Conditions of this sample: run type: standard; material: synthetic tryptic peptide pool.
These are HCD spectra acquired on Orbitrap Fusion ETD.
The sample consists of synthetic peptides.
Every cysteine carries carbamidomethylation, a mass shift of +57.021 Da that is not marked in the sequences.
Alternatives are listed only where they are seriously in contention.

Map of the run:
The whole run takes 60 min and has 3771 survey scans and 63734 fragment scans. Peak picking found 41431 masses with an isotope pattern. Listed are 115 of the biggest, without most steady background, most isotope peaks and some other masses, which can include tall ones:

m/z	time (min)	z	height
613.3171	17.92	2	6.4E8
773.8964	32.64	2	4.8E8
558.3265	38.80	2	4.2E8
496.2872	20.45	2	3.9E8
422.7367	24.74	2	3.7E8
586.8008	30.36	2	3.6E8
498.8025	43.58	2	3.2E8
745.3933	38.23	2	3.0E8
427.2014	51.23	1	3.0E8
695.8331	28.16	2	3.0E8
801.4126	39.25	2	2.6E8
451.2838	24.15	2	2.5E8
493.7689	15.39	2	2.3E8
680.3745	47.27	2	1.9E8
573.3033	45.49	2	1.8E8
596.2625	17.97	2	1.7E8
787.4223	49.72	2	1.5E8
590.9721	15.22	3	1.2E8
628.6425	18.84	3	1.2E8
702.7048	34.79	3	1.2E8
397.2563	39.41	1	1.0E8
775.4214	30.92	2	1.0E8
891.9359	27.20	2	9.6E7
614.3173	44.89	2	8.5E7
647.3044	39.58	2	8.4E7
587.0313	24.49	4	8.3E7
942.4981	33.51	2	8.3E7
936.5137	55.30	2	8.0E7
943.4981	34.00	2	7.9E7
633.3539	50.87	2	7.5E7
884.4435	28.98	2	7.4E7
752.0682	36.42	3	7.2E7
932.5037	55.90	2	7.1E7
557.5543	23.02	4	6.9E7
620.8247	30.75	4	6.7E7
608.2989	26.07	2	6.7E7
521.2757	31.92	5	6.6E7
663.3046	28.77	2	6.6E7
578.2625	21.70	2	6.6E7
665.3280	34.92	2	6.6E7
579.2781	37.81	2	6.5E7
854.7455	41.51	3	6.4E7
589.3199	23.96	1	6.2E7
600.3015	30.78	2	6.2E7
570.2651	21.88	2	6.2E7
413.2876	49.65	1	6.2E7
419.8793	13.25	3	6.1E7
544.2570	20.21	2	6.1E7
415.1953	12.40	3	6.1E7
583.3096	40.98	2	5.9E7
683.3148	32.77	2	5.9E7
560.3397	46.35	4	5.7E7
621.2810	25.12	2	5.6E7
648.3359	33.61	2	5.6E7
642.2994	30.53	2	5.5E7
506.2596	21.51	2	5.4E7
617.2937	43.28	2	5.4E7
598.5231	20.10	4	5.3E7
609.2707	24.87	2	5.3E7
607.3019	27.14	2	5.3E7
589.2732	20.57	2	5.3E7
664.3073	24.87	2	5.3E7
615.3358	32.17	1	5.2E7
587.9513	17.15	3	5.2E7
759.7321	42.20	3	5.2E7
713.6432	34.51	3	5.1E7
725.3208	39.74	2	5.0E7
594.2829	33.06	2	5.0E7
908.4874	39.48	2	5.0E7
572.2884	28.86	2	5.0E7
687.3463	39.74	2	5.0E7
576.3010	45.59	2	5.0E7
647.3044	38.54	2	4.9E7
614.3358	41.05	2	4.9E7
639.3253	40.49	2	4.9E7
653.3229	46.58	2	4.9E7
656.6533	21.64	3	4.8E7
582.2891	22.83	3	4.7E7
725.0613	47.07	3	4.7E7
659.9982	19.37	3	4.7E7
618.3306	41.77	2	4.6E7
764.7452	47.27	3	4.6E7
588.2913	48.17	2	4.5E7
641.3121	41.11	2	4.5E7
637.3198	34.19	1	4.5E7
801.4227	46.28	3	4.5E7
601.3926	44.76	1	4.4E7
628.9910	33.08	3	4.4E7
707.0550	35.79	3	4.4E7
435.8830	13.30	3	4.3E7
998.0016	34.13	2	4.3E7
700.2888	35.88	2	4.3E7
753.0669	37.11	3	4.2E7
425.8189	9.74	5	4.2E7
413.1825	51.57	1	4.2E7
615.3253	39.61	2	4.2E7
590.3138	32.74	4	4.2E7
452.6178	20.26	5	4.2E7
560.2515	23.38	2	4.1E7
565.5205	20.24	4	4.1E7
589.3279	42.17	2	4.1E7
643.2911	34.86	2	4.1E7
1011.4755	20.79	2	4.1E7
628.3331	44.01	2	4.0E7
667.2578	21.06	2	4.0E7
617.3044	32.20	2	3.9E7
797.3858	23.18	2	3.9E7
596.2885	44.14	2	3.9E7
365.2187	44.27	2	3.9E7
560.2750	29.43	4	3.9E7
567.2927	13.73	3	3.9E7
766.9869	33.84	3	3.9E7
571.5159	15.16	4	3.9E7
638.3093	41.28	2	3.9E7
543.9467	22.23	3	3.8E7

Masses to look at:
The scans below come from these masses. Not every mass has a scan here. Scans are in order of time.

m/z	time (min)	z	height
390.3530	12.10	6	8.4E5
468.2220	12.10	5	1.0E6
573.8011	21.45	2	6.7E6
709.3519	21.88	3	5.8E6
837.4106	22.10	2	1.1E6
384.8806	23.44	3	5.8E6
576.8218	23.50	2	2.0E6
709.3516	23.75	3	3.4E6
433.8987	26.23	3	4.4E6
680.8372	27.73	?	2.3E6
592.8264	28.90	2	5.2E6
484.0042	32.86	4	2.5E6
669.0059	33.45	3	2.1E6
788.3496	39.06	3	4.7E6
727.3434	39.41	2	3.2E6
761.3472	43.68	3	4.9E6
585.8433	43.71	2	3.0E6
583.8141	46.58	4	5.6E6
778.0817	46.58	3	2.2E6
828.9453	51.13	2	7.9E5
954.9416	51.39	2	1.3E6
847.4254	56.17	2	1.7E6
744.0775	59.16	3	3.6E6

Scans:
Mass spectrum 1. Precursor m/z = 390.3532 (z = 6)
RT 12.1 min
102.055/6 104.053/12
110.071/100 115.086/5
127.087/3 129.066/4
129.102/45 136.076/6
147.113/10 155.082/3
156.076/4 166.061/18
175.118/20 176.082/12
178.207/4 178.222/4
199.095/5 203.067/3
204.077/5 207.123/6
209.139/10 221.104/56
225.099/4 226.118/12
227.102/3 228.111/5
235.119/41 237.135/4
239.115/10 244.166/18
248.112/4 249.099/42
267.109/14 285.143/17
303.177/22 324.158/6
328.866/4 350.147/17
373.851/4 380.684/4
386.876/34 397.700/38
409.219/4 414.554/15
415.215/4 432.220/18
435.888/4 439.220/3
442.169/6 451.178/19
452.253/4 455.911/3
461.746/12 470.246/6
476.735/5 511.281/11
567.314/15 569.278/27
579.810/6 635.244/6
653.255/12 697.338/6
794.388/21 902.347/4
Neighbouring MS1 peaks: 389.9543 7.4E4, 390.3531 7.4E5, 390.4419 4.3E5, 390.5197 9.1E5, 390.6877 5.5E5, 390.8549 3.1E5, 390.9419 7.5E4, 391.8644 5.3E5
Plausible peptides: {"EHPHTDSDLM(+15.99)HVKPQHEQR": "near certain, 99%"}
Fragment ions:
102.055	a1
104.053	immonium M
110.071	immonium H
175.118	y1
203.067	int(DS)
207.123	int(HP-CO)
209.139	int(HV-CO)
226.118	int(PQ)
235.119	int(HP)
237.135	int(HV)
239.115	a2
249.099	b2-H2O
267.109	b2
285.143	y4^2
303.177	y2
350.147	b6-H2O^2
386.876	y9^3
397.700	y6^2
432.220	y3
435.888	y10^3
451.178	b8-H2O^2
461.746	y7^2
511.281	y8^2
569.278	y4
579.810	y9^2
653.255	int(PHTDSD)
697.338	y5
794.388	y6

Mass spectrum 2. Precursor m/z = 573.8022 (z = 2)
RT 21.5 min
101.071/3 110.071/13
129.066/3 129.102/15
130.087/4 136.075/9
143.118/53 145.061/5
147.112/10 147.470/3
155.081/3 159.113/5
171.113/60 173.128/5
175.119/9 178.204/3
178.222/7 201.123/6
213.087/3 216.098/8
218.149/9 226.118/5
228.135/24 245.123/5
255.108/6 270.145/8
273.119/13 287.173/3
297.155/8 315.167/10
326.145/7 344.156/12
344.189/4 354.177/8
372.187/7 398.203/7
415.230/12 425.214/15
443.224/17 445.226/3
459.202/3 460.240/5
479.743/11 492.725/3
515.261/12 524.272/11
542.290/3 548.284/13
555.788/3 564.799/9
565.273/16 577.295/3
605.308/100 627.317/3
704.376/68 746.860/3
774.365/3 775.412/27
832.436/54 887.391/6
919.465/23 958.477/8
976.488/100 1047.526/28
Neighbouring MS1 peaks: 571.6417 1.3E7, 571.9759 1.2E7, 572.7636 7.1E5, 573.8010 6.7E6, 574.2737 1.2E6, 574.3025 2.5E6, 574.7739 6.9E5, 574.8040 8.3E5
Plausible peptides: {"VAGSGAVGGCLAK": "near certain, 99%"}
Fragment ions:
101.071	int(AG-CO)
129.066	int(AG)
129.102	y1-H2O
130.087	y1-NH3
143.118	a2
145.061	int(GS)
147.112	y1
171.113	b2
201.123	y2-NH3
216.098	int(AGS)
218.149	y2
228.135	b3
273.119	int(AGSG)
287.173	a4
297.155	b4-H2O
315.167	b4
344.189	a5
354.177	b5-H2O
372.187	b5
415.230	a6
425.214	b6-H2O
443.224	b6
460.240	y10^2
479.743	y11-H2O^2
515.261	y12-H2O^2
524.272	y12^2
542.290	b7
548.284	y5
564.799	precursor-H2O^2
605.308	y6
704.376	y7
775.412	y8
832.436	y9
919.465	y10
958.477	y11-H2O
976.488	y11
1047.526	y12

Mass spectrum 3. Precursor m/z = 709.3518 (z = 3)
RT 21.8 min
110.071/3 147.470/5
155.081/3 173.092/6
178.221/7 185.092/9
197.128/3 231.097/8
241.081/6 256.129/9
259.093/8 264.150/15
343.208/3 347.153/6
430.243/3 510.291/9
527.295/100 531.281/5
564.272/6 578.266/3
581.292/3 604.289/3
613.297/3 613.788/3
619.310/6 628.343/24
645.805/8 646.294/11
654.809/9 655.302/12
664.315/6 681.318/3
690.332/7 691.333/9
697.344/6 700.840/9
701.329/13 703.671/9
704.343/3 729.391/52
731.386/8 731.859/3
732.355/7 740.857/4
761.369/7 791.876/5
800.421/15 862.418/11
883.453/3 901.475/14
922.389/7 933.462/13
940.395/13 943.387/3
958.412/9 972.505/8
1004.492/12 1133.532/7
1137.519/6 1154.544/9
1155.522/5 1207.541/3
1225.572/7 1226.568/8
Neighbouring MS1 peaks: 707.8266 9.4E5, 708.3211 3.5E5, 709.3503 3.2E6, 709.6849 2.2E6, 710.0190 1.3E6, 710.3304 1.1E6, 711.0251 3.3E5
Plausible peptides: {"EESTTVHSSPVATATTPSPAR": "near certain, 99%"}
Fragment ions:
110.071	immonium H
155.081	int(AT-H2O)
173.092	int(AT)
185.092	int(SP)
197.128	int(PV)
231.097	a2
241.081	b2-H2O
256.129	int(SPA)
259.093	b2
264.150	y5^2
343.208	y3
430.243	y4
527.295	y5
604.289	b12-H2O^2
628.343	y6
654.809	b13-H2O^2
655.302	b13-H2O^2+i
690.332	b14-H2O^2
703.671	precursor-NH3^3
729.391	y7
740.857	b15-H2O^2
800.421	y8
901.475	y9
940.395	b9-H2O
958.412	b9
972.505	y10
1154.544	b11
1225.572	b12
1226.568	b12+i

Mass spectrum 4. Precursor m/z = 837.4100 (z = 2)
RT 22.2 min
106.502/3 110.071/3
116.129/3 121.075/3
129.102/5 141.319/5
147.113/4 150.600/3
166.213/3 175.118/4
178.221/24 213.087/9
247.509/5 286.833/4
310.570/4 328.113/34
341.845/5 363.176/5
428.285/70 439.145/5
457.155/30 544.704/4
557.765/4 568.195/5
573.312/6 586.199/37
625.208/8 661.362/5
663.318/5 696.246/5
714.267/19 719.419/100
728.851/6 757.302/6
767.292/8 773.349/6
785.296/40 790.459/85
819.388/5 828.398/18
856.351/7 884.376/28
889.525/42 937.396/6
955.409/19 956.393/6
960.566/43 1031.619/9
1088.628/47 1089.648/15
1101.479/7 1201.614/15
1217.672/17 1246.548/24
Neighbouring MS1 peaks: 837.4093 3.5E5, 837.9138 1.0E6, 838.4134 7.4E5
Plausible peptides: {"PDDEEGAAVAPGHPLAK": "near certain, 99%"}
Fragment ions:
110.071	immonium H
129.102	y1-H2O
147.113	y1
213.087	b2
328.113	b3
363.176	int(APGH)
428.285	y4
439.145	b4-H2O
457.155	b4
568.195	b5-H2O
573.312	int(PGHPLA)
586.199	b5
625.208	b6-H2O
696.246	b7-H2O
714.267	b7
719.419	y7
728.851	b15^2
757.302	a8
767.292	b8-H2O
785.296	b8
790.459	y8
828.398	precursor-H2O^2
884.376	b9
889.525	y9
937.396	b10-H2O
955.409	b10
960.566	y10
1031.619	y11
1088.628	y12
1089.648	y12+i
1217.672	y13
1246.548	b13

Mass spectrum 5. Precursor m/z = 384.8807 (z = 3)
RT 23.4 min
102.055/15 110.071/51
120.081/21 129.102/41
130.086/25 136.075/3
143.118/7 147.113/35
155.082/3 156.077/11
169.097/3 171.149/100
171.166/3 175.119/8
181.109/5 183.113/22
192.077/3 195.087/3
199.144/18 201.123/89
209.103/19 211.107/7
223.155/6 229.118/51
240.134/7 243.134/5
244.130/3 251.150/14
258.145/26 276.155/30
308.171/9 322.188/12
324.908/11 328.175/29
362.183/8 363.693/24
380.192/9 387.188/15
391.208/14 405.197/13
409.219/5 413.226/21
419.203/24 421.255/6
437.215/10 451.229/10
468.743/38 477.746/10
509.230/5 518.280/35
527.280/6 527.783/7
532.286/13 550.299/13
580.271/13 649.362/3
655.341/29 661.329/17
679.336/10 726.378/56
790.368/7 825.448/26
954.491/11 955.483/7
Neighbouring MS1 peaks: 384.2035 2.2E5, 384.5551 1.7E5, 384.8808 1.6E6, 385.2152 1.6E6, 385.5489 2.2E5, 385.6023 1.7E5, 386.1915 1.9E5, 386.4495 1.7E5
Plausible peptides: {"VVEVAHLEEK": "near certain, 99%"}
Fragment ions:
102.055	immonium E
110.071	immonium H
129.102	y1-H2O
130.086	y1-NH3
147.113	y1
171.149	a2
181.109	int(AH-CO)
199.144	b2
201.123	int(VE-CO)
209.103	int(AH)
211.107	int(VE-H2O)
223.155	int(HL-CO)
229.118	int(VE)
243.134	int(LE)
251.150	int(HL)
258.145	y2-H2O
276.155	y2
308.171	int(VAH)
322.188	int(AHL)
362.183	int(HLE-H2O)
363.693	y6^2
380.192	int(HLE)
387.188	y3-H2O
405.197	y3
413.226	y7^2
421.255	int(VAHL)
437.215	int(EVAH)
451.229	int(AHLE)
468.743	y8-H2O^2
477.746	y8^2
509.230	int(HLEE)
518.280	y4
527.280	y9^2
527.783	y9^2+i
655.341	y5
726.378	y6
825.448	y7
954.491	y8
955.483	y8+i

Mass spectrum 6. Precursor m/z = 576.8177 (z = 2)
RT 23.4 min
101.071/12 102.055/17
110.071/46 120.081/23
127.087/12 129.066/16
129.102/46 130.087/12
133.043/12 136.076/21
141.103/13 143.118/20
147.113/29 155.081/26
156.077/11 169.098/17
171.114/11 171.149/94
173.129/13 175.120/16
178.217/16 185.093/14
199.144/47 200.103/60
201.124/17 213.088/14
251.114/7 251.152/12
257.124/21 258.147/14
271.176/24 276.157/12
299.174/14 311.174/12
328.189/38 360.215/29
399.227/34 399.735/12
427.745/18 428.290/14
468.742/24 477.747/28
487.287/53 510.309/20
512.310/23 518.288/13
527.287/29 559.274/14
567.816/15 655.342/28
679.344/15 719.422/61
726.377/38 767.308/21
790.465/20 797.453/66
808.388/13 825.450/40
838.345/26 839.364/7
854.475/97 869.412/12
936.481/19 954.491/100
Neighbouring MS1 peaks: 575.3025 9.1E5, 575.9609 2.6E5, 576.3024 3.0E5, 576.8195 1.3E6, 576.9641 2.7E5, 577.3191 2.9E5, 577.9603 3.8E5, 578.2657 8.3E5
The same neutral mass as scan 5, at another charge and at about the same time. Shared peaks include scan 5's y2, y4, y5, y6, y7, y8, y8^2 and y9^2.
Plausible peptides: {"VVEVAHLEEK": "near certain, 99%"}
Fragment ions:
102.055	immonium E
110.071	immonium H
129.102	y1-H2O
130.087	y1-NH3
147.113	y1
171.149	a2
199.144	b2
258.147	y2-H2O
276.157	y2
328.189	b3
399.227	int(VEVA)
468.742	y8-H2O^2
477.747	y8^2
518.288	y4
527.287	y9^2
567.816	precursor-H2O^2
655.342	y5
726.377	y6
825.450	y7
936.481	y8-H2O
954.491	y8

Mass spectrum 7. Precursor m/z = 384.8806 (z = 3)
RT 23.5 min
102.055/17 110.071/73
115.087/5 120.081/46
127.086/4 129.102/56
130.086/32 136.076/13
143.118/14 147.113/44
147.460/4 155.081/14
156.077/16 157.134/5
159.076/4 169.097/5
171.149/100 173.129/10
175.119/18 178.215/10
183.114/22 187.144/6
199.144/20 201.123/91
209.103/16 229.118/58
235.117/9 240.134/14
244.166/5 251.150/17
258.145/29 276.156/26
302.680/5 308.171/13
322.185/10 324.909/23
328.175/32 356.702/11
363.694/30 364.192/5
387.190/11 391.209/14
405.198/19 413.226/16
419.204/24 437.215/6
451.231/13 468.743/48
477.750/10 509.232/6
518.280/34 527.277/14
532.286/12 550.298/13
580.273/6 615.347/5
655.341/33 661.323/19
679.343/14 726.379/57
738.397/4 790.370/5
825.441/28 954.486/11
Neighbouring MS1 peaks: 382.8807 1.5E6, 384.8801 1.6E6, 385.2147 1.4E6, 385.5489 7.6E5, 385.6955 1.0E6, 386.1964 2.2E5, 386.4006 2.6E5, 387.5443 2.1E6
The same precursor as scan 5 and at about the same time. Shared peaks include that scan's y5, y6, y6^2, y7, y7^2, y8, y8^2 and y9^2.
Plausible peptides: {"VVEVAHLEEK": "near certain, 99%"}
Fragment ions:
102.055	immonium E
110.071	immonium H
129.102	y1-H2O
130.086	y1-NH3
147.113	y1
171.149	a2
199.144	b2
201.123	int(VE-CO)
209.103	int(AH)
229.118	int(VE)
251.150	int(HL)
258.145	y2-H2O
276.156	y2
308.171	int(VAH)
322.185	int(AHL)
363.694	y6^2
364.192	y6^2+i
387.190	y3-H2O
405.198	y3
413.226	y7^2
437.215	int(EVAH)
451.231	int(AHLE)
468.743	y8-H2O^2
477.750	y8^2
509.232	int(HLEE)
518.280	y4
527.277	y9^2
655.341	y5
726.379	y6
825.441	y7
954.486	y8

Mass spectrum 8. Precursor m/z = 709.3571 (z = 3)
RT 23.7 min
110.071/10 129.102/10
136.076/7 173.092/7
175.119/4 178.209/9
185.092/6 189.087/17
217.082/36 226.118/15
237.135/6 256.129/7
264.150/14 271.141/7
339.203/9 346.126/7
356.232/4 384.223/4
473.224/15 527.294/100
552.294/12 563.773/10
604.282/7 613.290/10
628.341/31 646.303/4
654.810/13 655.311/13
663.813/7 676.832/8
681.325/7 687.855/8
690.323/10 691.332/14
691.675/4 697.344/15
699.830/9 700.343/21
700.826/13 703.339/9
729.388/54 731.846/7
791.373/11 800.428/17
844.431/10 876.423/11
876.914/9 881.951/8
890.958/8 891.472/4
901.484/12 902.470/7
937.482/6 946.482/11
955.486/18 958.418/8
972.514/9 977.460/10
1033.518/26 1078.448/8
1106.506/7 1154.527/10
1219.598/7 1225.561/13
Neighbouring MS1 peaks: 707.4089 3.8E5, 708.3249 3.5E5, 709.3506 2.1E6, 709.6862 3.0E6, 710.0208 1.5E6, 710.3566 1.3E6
Same precursor as scan 3, but 2 min later. Shared peaks include scan 3's b12, y5, y5^2, y6, y7, y8, y9 and y10.
Plausible peptides: {"EESTTVHSSPVATATTPSPAR": "very likely, 90%"}
Fragment ions:
110.071	immonium H
173.092	int(AT)
175.119	y1
185.092	int(SP)
189.087	int(ST)
217.082	int(ES)
237.135	int(VH)
256.129	int(SPA)
264.150	y5^2
346.126	b3
527.294	y5
604.282	b12-H2O^2
613.290	b12^2
628.341	y6
654.810	b13-H2O^2
655.311	b13-H2O^2+i
663.813	b13^2
690.323	b14-H2O^2
703.339	precursor-H2O^3
729.388	y7
791.373	b16-H2O^2
800.428	y8
881.951	y18-H2O^2
890.958	y18^2
891.472	y18^2+i
901.484	y9
955.486	y10-NH3
958.418	b9
972.514	y10
1154.527	b11
1225.561	b12

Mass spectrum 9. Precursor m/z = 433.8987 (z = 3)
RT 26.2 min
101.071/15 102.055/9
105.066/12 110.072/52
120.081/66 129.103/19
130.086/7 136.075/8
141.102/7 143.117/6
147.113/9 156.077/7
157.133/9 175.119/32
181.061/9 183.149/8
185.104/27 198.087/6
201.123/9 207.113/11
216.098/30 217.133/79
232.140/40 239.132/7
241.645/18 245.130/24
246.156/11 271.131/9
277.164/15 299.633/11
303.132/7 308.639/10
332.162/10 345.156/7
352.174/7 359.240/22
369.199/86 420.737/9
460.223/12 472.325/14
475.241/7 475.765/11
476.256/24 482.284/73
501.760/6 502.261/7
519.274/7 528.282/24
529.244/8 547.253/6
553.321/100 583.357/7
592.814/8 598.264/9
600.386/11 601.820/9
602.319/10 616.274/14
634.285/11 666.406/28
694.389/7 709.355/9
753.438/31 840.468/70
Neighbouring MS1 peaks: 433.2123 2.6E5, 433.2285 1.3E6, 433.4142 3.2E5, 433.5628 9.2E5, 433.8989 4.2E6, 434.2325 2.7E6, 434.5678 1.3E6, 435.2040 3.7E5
Plausible peptides: {"PFSQSSLALHGR": "near certain, 99%"}
Fragment ions:
101.071	immonium Q
110.072	immonium H
120.081	immonium F
175.119	y1
185.104	y3^2
198.087	int(SQ-H2O)
201.123	int(SL)
216.098	int(SQ)
217.133	a2
232.140	y2
241.645	y4^2
245.130	b2
277.164	y5^2
303.132	int(SQS)
332.162	b3
352.174	y3-NH3
369.199	y3
420.737	y8^2
460.223	b4
475.765	y9-H2O^2
476.256	y9-NH3^2
482.284	y4
519.274	y10-H2O^2
528.282	y10^2
529.244	b5-H2O
547.253	b5
553.321	y5
592.814	y11-H2O^2
601.820	y11^2
602.319	y11^2+i
616.274	b6-H2O
634.285	b6
666.406	y6
753.438	y7
840.468	y8

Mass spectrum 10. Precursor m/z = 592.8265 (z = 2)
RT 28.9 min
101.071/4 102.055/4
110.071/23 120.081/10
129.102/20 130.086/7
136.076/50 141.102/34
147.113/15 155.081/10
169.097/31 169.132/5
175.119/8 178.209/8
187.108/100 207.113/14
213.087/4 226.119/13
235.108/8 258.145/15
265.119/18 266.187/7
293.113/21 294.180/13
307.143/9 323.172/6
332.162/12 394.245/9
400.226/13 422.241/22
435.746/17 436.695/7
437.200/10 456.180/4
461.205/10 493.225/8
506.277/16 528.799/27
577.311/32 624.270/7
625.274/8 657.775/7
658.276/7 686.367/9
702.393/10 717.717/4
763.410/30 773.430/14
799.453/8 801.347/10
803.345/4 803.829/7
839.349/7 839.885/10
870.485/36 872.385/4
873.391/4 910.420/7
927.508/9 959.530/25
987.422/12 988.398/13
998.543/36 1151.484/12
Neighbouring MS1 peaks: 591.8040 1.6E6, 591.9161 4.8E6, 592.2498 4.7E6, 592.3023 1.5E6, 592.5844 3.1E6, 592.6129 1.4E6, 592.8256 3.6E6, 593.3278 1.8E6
Plausible peptides: {"AGPPVPASHIAPA": "near certain, 99%"}
Fragment ions:
101.071	a2
110.071	immonium H
169.097	y2-H2O
187.108	y2
226.119	b3
258.145	y3
294.180	int(PPV)
323.172	b4
394.245	a5
422.241	b5
506.277	int(PASHI)
528.799	y11^2
577.311	y6-H2O
763.410	y8
927.508	b10
959.530	y10
998.543	b11

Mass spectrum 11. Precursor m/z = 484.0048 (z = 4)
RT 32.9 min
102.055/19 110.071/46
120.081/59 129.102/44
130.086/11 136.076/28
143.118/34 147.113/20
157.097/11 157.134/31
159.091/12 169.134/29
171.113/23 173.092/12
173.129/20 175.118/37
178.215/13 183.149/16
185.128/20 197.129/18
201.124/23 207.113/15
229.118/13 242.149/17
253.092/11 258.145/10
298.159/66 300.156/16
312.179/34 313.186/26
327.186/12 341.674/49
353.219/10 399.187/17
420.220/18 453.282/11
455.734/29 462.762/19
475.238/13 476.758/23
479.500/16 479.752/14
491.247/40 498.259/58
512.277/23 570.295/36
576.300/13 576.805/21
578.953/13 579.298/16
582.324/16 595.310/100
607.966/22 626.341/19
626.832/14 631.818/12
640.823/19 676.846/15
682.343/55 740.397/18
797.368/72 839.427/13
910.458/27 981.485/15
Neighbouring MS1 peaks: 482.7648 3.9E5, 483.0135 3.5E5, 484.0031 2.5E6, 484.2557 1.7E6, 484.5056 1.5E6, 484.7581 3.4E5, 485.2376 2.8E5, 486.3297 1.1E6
Plausible peptides: {"PVKQEAEGLALDSPWHR": "near certain, 99%"}
Fragment ions:
102.055	immonium E
110.071	immonium H
143.118	int(GL-CO)
157.134	int(LA-CO)
159.091	immonium W
169.134	a2
171.113	int(GL)
175.118	y1
185.128	int(LA)
197.129	b2
201.124	int(LD-CO)
229.118	int(LD)
242.149	int(GLA)
298.159	y4^2
300.156	int(EGL)
312.179	y2
327.186	b6^2
341.674	y5^2
399.187	y6^2
420.220	b8^2
453.282	b4
455.734	y7^2
476.758	b9^2
479.500	precursor-H2O^4
479.752	precursor-NH3^4
491.247	y8^2
498.259	y3
512.277	b10^2
576.300	y10^2
582.324	b5
595.310	y4
626.341	b12^2
626.832	b12^2+i
631.818	y11-H2O^2
640.823	y11^2
682.343	y5
797.368	y6
839.427	b8
910.458	y7
981.485	y8

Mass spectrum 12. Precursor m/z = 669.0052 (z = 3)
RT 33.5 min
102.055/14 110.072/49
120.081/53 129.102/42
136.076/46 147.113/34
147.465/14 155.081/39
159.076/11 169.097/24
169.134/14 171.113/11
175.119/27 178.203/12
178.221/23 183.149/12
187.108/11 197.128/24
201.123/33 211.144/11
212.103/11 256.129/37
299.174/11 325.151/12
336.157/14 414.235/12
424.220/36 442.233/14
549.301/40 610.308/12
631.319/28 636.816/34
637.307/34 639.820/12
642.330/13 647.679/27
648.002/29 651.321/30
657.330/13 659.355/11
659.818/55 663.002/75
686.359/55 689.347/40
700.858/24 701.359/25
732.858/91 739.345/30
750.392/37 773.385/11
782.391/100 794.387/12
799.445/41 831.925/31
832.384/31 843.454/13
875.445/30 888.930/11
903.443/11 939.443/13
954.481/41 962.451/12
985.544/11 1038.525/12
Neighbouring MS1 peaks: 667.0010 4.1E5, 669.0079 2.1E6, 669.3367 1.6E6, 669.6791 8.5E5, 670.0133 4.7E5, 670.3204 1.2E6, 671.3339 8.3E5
Plausible peptides: {"PGTSVVSSASM(+15.99)SVLHSSSLR": "near certain, 99%"}
Fragment ions:
110.072	immonium H
155.081	b2
159.076	int(GT)
169.097	int(SV-H2O)
175.119	y1
187.108	int(SV)
201.123	int(SL)
256.129	b3
325.151	b4-H2O
414.235	a5
424.220	b5-H2O
442.233	b5
549.301	y5
610.308	y11^2
636.816	y12-H2O^2
637.307	y12-NH3^2
647.679	precursor-CH4SO^3
663.002	precursor-H2O^3
686.359	y6
689.347	y13^2
700.858	y14-CH4SO^2
701.359	y14-CH4SO^2+i
732.858	y14^2
750.392	y15-CH4SO^2
773.385	y15-H2O^2
782.391	y15^2
799.445	y7
831.925	y16^2
843.454	y17-CH4SO^2
875.445	y17^2
954.481	y19^2
985.544	y9

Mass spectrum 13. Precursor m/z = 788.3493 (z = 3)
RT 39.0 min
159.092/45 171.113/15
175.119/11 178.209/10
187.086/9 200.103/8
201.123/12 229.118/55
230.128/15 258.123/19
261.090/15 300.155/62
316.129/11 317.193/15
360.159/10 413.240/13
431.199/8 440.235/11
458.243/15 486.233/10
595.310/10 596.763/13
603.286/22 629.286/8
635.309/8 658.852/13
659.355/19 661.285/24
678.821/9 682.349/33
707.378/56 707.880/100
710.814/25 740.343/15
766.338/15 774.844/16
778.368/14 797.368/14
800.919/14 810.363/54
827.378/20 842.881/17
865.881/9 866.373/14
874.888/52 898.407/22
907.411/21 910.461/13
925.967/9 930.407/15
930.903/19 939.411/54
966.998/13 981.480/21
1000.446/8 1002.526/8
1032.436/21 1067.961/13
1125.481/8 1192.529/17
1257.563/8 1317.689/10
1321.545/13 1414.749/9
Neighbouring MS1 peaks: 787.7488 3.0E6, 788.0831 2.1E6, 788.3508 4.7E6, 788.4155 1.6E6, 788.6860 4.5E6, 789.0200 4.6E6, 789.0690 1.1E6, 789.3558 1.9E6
Plausible peptides: {"LDAWEEAQVEFM(+15.99)ASHGNDAAR": "near certain, 99%"}
Fragment ions:
159.092	immonium W
175.119	y1
200.103	int(AQ)
201.123	a2
229.118	b2
230.128	int(AW-CO)
258.123	int(AW)
300.155	b3
316.129	int(WE)
317.193	y3
458.243	a4
486.233	b4
596.763	y11^2
603.286	y6
629.286	y12-CH4SO^2
661.285	y12^2
678.821	y13-CH4SO^2
710.814	y13^2
740.343	y7
766.338	y14-NH3^2
774.844	y14^2
778.368	y15-CH4SO^2
810.363	y15^2
827.378	y8
842.881	y16-CH4SO^2
865.881	y16-H2O^2
866.373	y16-NH3^2
874.888	y16^2
898.407	y9
907.411	y17-CH4SO^2
930.407	y17-H2O^2
930.903	y17-NH3^2
939.411	y17^2
1000.446	y18-CH4SO^2
1032.436	y18^2
1067.961	y19^2
1125.481	y20^2
1192.529	y11
1257.563	y12-CH4SO
1321.545	y12

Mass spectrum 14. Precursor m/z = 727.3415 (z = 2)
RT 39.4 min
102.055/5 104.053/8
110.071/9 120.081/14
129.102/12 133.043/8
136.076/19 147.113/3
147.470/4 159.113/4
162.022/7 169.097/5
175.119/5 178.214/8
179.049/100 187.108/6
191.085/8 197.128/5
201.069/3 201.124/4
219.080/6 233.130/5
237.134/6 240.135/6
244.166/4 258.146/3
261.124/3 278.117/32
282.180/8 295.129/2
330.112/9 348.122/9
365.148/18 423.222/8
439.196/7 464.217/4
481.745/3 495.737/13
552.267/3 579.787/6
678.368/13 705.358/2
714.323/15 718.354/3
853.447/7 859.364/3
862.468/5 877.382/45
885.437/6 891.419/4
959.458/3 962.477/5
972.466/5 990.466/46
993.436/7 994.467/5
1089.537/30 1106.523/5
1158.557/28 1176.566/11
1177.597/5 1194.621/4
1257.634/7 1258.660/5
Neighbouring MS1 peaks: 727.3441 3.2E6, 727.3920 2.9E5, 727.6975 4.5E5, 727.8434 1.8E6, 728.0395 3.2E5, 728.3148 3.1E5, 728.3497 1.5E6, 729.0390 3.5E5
Plausible peptides: {"VHSFGGEYLVSVC": "near certain, 99%"}
Fragment ions:
102.055	immonium E
110.071	immonium H
120.081	immonium F
133.043	immonium C(cam)
136.076	immonium Y
159.113	int(VS-CO)
169.097	int(VS-H2O)
179.049	y1
187.108	int(VS)
237.134	b2
278.117	y2
365.148	y3
439.196	b8^2
464.217	y4
495.737	b9^2
579.787	b11-H2O^2
714.323	b7
877.382	b8
962.477	a9
990.466	b9
1089.537	b10
1158.557	b11-H2O
1176.566	b11
1257.634	b12-H2O

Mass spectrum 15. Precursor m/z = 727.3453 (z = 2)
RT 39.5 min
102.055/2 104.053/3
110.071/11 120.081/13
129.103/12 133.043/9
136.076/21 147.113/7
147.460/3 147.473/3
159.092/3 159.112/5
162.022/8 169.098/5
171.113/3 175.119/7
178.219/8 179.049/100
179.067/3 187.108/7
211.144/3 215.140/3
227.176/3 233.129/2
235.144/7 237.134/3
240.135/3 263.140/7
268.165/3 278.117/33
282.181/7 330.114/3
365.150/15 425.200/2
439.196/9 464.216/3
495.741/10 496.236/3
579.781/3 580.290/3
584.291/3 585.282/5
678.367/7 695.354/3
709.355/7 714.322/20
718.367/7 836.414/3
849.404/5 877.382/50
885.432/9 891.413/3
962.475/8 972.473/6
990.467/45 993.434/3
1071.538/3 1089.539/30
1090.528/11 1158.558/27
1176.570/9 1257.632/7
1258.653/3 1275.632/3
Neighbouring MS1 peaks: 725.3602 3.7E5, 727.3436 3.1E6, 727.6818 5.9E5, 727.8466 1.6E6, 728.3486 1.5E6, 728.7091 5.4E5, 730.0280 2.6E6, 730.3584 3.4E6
The same precursor as scan 14 and at about the same time. The peaks in common include that scan's b9, b9^2, b10, b11, y1, y2, y3 and y4.
Plausible peptides: {"VHSFGGEYLVSVC": "near certain, 99%"}
Fragment ions:
102.055	immonium E
110.071	immonium H
120.081	immonium F
133.043	immonium C(cam)
136.076	immonium Y
159.112	int(VS-CO)
169.098	int(VS-H2O)
179.049	y1
187.108	int(VS)
237.134	b2
278.117	y2
365.150	y3
439.196	b8^2
464.216	y4
495.741	b9^2
496.236	b9^2+i
579.781	b11-H2O^2
580.290	b11-H2O^2+i
585.282	b6
714.322	b7
877.382	b8
962.475	a9
990.467	b9
1071.538	b10-H2O
1089.539	b10
1090.528	b10+i
1158.558	b11-H2O
1176.570	b11
1257.632	b12-H2O
1258.653	b12-H2O+i
1275.632	b12

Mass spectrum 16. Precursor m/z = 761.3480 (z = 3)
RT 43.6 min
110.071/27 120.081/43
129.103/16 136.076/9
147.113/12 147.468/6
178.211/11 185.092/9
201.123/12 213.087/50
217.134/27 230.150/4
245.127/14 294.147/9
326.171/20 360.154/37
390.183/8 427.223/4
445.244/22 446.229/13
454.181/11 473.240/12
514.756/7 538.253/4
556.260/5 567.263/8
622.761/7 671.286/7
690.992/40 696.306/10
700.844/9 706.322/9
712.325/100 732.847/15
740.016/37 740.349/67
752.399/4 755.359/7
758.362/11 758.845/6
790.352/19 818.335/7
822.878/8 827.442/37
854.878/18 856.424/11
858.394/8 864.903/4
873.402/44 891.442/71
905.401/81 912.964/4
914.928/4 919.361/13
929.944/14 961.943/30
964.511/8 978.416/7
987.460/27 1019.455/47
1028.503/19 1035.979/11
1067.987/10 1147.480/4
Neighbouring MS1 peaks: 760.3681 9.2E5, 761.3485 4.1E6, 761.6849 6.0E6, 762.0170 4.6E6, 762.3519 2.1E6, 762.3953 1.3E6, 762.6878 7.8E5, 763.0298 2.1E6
Plausible peptides: {"FPDITEDCYLHPNILCM(+15.99)K": "near certain, 99%"}
Fragment ions:
110.071	immonium H
120.081	immonium F
129.103	y1-H2O
136.076	immonium Y
147.113	y1
185.092	int(PD-CO)
213.087	int(PD)
217.134	a2
230.150	y2-CH4SO
245.127	b2
294.147	y2
326.171	int(PDI)
360.154	b3
390.183	y3-CH4SO
427.223	int(PDIT)
445.244	a4
446.229	y7^2
454.181	y3
473.240	b4
514.756	y8^2
556.260	int(PDITE)
567.263	y4
671.286	int(PDITED)
696.306	b11^2
700.844	y11-CH4SO^2
712.325	y17^3
732.847	y11^2
740.016	precursor-CH4SO^3
740.349	precursor-CH4SO^3+i
755.359	precursor-H2O^3
758.362	y12-CH4SO^2
790.352	y12^2
822.878	y13-CH4SO^2
827.442	y7-CH4SO
854.878	y13^2
858.394	b14^2
873.402	y14-CH4SO^2
891.442	y7
905.401	y14^2
914.928	b15^2
929.944	y15-CH4SO^2
961.943	y15^2
964.511	y8-CH4SO
987.460	y16-CH4SO^2
1019.455	y16^2
1028.503	y8
1035.979	y17-CH4SO^2
1067.987	y17^2

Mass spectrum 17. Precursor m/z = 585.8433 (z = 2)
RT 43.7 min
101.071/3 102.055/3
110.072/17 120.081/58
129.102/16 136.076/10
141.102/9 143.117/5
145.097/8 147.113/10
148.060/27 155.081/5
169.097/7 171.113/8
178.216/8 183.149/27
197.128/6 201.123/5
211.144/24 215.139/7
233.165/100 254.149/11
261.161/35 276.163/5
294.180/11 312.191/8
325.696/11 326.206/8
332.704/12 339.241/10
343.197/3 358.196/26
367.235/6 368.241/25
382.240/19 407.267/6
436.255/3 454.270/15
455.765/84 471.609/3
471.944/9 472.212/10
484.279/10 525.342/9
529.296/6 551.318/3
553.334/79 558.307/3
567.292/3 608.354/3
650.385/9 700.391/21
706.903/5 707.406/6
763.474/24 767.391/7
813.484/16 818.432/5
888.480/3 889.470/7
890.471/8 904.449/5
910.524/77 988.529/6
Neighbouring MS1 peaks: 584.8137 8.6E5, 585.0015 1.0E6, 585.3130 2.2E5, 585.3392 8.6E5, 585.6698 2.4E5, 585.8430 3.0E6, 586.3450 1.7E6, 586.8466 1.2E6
Plausible peptides: {"IFPIKDVPLE": "near certain, 99%"}
Fragment ions:
102.055	immonium E
120.081	immonium F
148.060	y1
183.149	int(PI-CO)
197.128	int(VP)
211.144	int(PI)
233.165	a2
261.161	b2
339.241	int(PIK)
343.197	int(KDV)
358.196	y3
454.270	int(PIKD)
455.765	b8^2
529.296	y9^2
553.334	int(PIKDV)
650.385	int(PIKDVP)
700.391	y6
813.484	b7
910.524	b8

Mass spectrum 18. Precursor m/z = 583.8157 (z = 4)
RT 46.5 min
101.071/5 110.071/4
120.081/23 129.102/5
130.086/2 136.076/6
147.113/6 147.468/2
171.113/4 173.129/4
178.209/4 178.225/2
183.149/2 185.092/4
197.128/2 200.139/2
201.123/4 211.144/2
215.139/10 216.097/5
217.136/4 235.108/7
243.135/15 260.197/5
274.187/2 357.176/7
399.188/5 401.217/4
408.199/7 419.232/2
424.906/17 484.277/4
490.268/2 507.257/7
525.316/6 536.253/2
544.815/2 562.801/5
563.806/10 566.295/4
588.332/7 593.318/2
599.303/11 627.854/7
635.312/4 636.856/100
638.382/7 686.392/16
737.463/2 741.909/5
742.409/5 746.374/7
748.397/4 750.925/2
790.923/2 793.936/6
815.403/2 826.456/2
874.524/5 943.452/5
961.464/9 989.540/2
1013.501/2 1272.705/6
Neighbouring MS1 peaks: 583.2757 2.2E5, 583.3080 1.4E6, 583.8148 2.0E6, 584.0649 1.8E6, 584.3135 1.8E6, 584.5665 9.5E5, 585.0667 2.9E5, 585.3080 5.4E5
Plausible peptides: {"LELGADFSQVPSVDHVLHQLK": "near certain, 99%"}
Fragment ions:
101.071	immonium Q
110.071	immonium H
120.081	immonium F
129.102	y1-H2O
130.086	y1-NH3
147.113	y1
171.113	int(LG)
185.092	int(PS)
197.128	int(VP)
215.139	a2
216.097	int(SQ)
235.108	int(FS)
243.135	b2
260.197	y2
357.176	int(LGAD)
399.188	int(PSVD)
424.906	y11^3
484.277	b5
525.316	y4
536.253	int(PSVDH)
544.815	y9^2
588.332	y10^2
599.303	b6
627.854	y11-H2O^2
635.312	int(PSVDHV)
636.856	y11^2
686.392	y12^2
737.463	y6
741.909	y13-NH3^2
742.409	y13-NH3^2+i
746.374	b7
793.936	y14^2
815.403	b8-H2O
874.524	y7
943.452	b9-H2O
961.464	b9
1272.705	y11

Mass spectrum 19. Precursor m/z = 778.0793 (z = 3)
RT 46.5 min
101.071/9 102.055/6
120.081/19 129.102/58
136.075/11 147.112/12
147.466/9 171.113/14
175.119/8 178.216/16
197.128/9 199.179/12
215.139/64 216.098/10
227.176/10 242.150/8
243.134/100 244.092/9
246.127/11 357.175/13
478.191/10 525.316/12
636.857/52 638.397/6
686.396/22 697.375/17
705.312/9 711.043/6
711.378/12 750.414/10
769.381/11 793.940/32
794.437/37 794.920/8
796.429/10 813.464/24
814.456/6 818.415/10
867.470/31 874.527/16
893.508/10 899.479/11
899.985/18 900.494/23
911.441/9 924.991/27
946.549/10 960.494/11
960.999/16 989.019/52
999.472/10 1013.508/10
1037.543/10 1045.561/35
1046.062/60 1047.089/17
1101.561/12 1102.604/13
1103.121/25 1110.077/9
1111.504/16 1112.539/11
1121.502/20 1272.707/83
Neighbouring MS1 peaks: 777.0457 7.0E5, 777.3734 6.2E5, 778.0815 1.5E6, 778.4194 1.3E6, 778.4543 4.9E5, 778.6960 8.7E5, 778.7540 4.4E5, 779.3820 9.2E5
The same neutral mass as scan 18, in a different charge state and at about the same time. The peaks in common include scan 18's b2, y1, y4, y7, y11, y11^2, y12^2 and y14^2.
Plausible peptides: {"LELGADFSQVPSVDHVLHQLK": "near certain, 99%"}
Fragment ions:
101.071	immonium Q
102.055	immonium E
120.081	immonium F
129.102	y1-H2O
147.112	y1
171.113	int(LG)
197.128	int(VP)
215.139	a2
216.098	int(SQ)
242.150	int(QL)
243.134	b2
244.092	int(GAD)
357.175	int(LGAD)
478.191	int(DFSQ)
525.316	y4
636.857	y11^2
638.397	y5
686.396	y12^2
697.375	y19^3
750.414	y13^2
793.940	y14^2
794.437	y14^2+i
867.470	y15^2
874.527	y7
924.991	y16^2
960.494	y17^2
960.999	y17^2+i
989.019	y18^2
1045.561	y19^2
1046.062	y19^2+i
1101.561	y20-NH3^2
1110.077	y20^2
1272.707	y11

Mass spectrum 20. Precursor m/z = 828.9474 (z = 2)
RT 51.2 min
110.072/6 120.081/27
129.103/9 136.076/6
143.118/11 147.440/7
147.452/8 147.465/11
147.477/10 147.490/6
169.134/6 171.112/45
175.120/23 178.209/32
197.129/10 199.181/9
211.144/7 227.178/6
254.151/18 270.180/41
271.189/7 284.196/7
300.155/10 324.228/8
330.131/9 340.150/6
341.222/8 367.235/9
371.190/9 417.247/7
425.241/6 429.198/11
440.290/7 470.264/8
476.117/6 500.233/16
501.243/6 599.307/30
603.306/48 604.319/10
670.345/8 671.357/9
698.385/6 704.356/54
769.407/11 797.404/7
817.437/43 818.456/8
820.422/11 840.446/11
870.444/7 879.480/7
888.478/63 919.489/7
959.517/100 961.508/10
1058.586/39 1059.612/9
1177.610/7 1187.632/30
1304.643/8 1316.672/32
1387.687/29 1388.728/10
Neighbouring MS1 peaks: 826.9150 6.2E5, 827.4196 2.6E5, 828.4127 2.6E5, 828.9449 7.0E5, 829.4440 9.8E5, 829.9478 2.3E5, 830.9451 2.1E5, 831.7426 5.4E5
Plausible peptides: {"AVVAEEVAALTGELER": "near certain, 99%"}
Fragment ions:
143.118	a2
171.112	b2
175.120	y1
270.180	b3
300.155	int(VAE)
330.131	int(AEE)
341.222	b4
371.190	int(EVAA)
417.247	y3
429.198	int(VAEE)
470.264	b5
599.307	b6
603.306	y5
604.319	y5+i
698.385	b7
704.356	y6
769.407	b8
817.437	y7
820.422	precursor-NH3^2
840.446	b9
888.478	y8
959.517	y9
1058.586	y10
1187.632	y11
1316.672	y12
1387.687	y13

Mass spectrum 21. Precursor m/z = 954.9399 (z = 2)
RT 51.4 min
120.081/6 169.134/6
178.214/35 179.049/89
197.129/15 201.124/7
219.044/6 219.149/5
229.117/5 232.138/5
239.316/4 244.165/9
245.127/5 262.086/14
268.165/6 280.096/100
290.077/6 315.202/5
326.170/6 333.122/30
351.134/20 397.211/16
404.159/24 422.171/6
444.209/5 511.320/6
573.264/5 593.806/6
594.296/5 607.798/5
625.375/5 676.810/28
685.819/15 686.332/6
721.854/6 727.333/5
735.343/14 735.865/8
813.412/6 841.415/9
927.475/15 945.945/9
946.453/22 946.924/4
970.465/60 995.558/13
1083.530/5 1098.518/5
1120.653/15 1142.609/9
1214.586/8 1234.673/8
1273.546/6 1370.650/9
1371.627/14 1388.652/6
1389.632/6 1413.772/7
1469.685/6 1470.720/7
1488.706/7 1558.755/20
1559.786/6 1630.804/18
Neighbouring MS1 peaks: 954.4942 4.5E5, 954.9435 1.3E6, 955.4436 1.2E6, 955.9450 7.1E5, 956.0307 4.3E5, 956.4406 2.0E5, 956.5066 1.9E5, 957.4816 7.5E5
Plausible peptides: {"DLNTFLHEPFSSVAATC": "very likely, 90%"}
Fragment ions:
120.081	immonium F
179.049	y1
201.124	a2
229.117	b2
245.127	int(PF)
262.086	y2-H2O
280.096	y2
333.122	y3-H2O
351.134	y3
404.159	y4-H2O
422.171	y4
444.209	b4
573.264	b5-H2O
607.798	b10^2
685.819	b12-H2O^2
686.332	b12-H2O^2+i
841.415	b7
945.945	precursor-H2O^2
970.465	b8
1214.586	b10
1370.650	b12-H2O
1371.627	b12-NH3
1388.652	b12
1558.755	b14

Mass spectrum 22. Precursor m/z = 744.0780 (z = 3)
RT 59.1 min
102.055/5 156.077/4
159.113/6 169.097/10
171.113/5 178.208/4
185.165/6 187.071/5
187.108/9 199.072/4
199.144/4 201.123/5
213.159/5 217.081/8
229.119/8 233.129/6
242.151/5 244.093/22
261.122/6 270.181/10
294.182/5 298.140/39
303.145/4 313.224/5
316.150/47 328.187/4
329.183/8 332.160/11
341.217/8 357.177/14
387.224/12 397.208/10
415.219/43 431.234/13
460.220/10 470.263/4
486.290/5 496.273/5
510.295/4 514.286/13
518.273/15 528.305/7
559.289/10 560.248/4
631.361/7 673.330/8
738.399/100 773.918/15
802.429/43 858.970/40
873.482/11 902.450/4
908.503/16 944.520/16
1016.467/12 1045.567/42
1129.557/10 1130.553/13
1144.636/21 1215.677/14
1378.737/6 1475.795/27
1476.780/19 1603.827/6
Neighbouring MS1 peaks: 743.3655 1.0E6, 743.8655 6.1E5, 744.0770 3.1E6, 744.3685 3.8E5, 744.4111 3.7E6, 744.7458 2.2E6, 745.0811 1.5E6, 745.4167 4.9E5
Plausible peptides: {"VSEVVIGAPYAVTAELLSHFK": "near certain, 99%"}
Fragment ions:
102.055	immonium E
159.113	a2
169.097	b2-H2O
171.113	int(IG)
185.165	int(VI-CO)
187.108	b2
199.072	int(SE-H2O)
199.144	int(VV)
201.123	int(VT)
213.159	int(VI)
217.081	int(SE)
229.119	int(EV)
233.129	int(PY-CO)
242.151	int(IGA)
261.122	int(PY)
270.181	int(VIG)
294.182	y2
298.140	b3-H2O
316.150	b3
328.187	int(EVV)
332.160	int(APY)
341.217	int(VIGA)
387.224	a4
397.208	b4-H2O
415.219	b4
431.234	int(PYAV)
486.290	a5
496.273	b5-H2O
514.286	b5
518.273	y4
631.361	y5
738.399	y13^2
773.918	y14^2
802.429	y15^2
858.970	y16^2
873.482	y7
908.503	y17^2
944.520	y8
1045.567	y9
1144.636	y10
1215.677	y11
1378.737	y12
1475.795	y13
1476.780	y13+i

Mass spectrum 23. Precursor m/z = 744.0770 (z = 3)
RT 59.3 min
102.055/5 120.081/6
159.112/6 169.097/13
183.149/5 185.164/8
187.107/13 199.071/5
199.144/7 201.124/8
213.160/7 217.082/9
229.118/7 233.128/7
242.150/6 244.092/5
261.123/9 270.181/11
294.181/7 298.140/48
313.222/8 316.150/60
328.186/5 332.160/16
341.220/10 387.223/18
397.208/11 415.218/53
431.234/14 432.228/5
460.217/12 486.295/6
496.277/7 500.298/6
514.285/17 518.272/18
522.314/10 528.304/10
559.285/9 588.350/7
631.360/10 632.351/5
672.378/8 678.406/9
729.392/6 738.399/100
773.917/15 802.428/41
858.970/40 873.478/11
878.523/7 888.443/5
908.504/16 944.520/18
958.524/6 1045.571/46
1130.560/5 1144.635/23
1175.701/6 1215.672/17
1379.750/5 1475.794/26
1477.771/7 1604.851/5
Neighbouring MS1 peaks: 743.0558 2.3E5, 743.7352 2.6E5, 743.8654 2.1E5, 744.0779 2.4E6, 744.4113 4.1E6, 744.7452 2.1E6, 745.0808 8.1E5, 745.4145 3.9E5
The same precursor as scan 22 and at about the same time. Recurring here: that scan's y10, y11, y13, y13^2, y14^2, y15^2, y16^2 and y17^2.
Plausible peptides: {"VSEVVIGAPYAVTAELLSHFK": "near certain, 99%"}
Fragment ions:
102.055	immonium E
120.081	immonium F
159.112	a2
169.097	b2-H2O
185.164	int(VI-CO)
187.107	b2
199.071	int(SE-H2O)
199.144	int(VV)
201.124	int(VT)
213.160	int(VI)
217.082	int(SE)
229.118	int(EV)
233.128	int(PY-CO)
242.150	int(IGA)
261.123	int(PY)
270.181	int(VIG)
294.181	y2
298.140	b3-H2O
316.150	b3
328.186	int(EVV)
332.160	int(APY)
341.220	int(VIGA)
387.223	a4
397.208	b4-H2O
415.218	b4
431.234	int(PYAV)
486.295	a5
496.277	b5-H2O
514.285	b5
518.272	y4
631.360	y5
729.392	y13-H2O^2
738.399	y13^2
773.917	y14^2
802.428	y15^2
858.970	y16^2
873.478	y7
908.504	y17^2
944.520	y8
1045.571	y9
1144.635	y10
1215.672	y11
1475.794	y13

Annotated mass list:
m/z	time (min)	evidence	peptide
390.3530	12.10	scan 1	EHPHTDSDLM(+15.99)HVKPQHEQR
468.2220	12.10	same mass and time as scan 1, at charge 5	EHPHTDSDLM(+15.99)HVKPQHEQR
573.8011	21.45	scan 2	VAGSGAVGGCLAK
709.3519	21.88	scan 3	EESTTVHSSPVATATTPSPAR
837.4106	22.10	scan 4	PDDEEGAAVAPGHPLAK
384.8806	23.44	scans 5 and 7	VVEVAHLEEK
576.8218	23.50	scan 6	VVEVAHLEEK
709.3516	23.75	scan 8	EESTTVHSSPVATATTPSPAR
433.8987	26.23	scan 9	PFSQSSLALHGR
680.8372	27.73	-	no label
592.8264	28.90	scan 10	AGPPVPASHIAPA
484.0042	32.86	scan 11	PVKQEAEGLALDSPWHR
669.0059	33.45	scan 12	PGTSVVSSASM(+15.99)SVLHSSSLR
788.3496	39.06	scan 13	LDAWEEAQVEFM(+15.99)ASHGNDAAR
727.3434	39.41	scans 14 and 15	VHSFGGEYLVSVC
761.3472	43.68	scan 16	FPDITEDCYLHPNILCM(+15.99)K
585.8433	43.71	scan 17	IFPIKDVPLE
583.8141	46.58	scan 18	LELGADFSQVPSVDHVLHQLK
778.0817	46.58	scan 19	LELGADFSQVPSVDHVLHQLK
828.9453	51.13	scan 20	AVVAEEVAALTGELER
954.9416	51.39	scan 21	DLNTFLHEPFSSVAATC
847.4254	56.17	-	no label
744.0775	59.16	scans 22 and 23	VSEVVIGAPYAVTAELLSHFK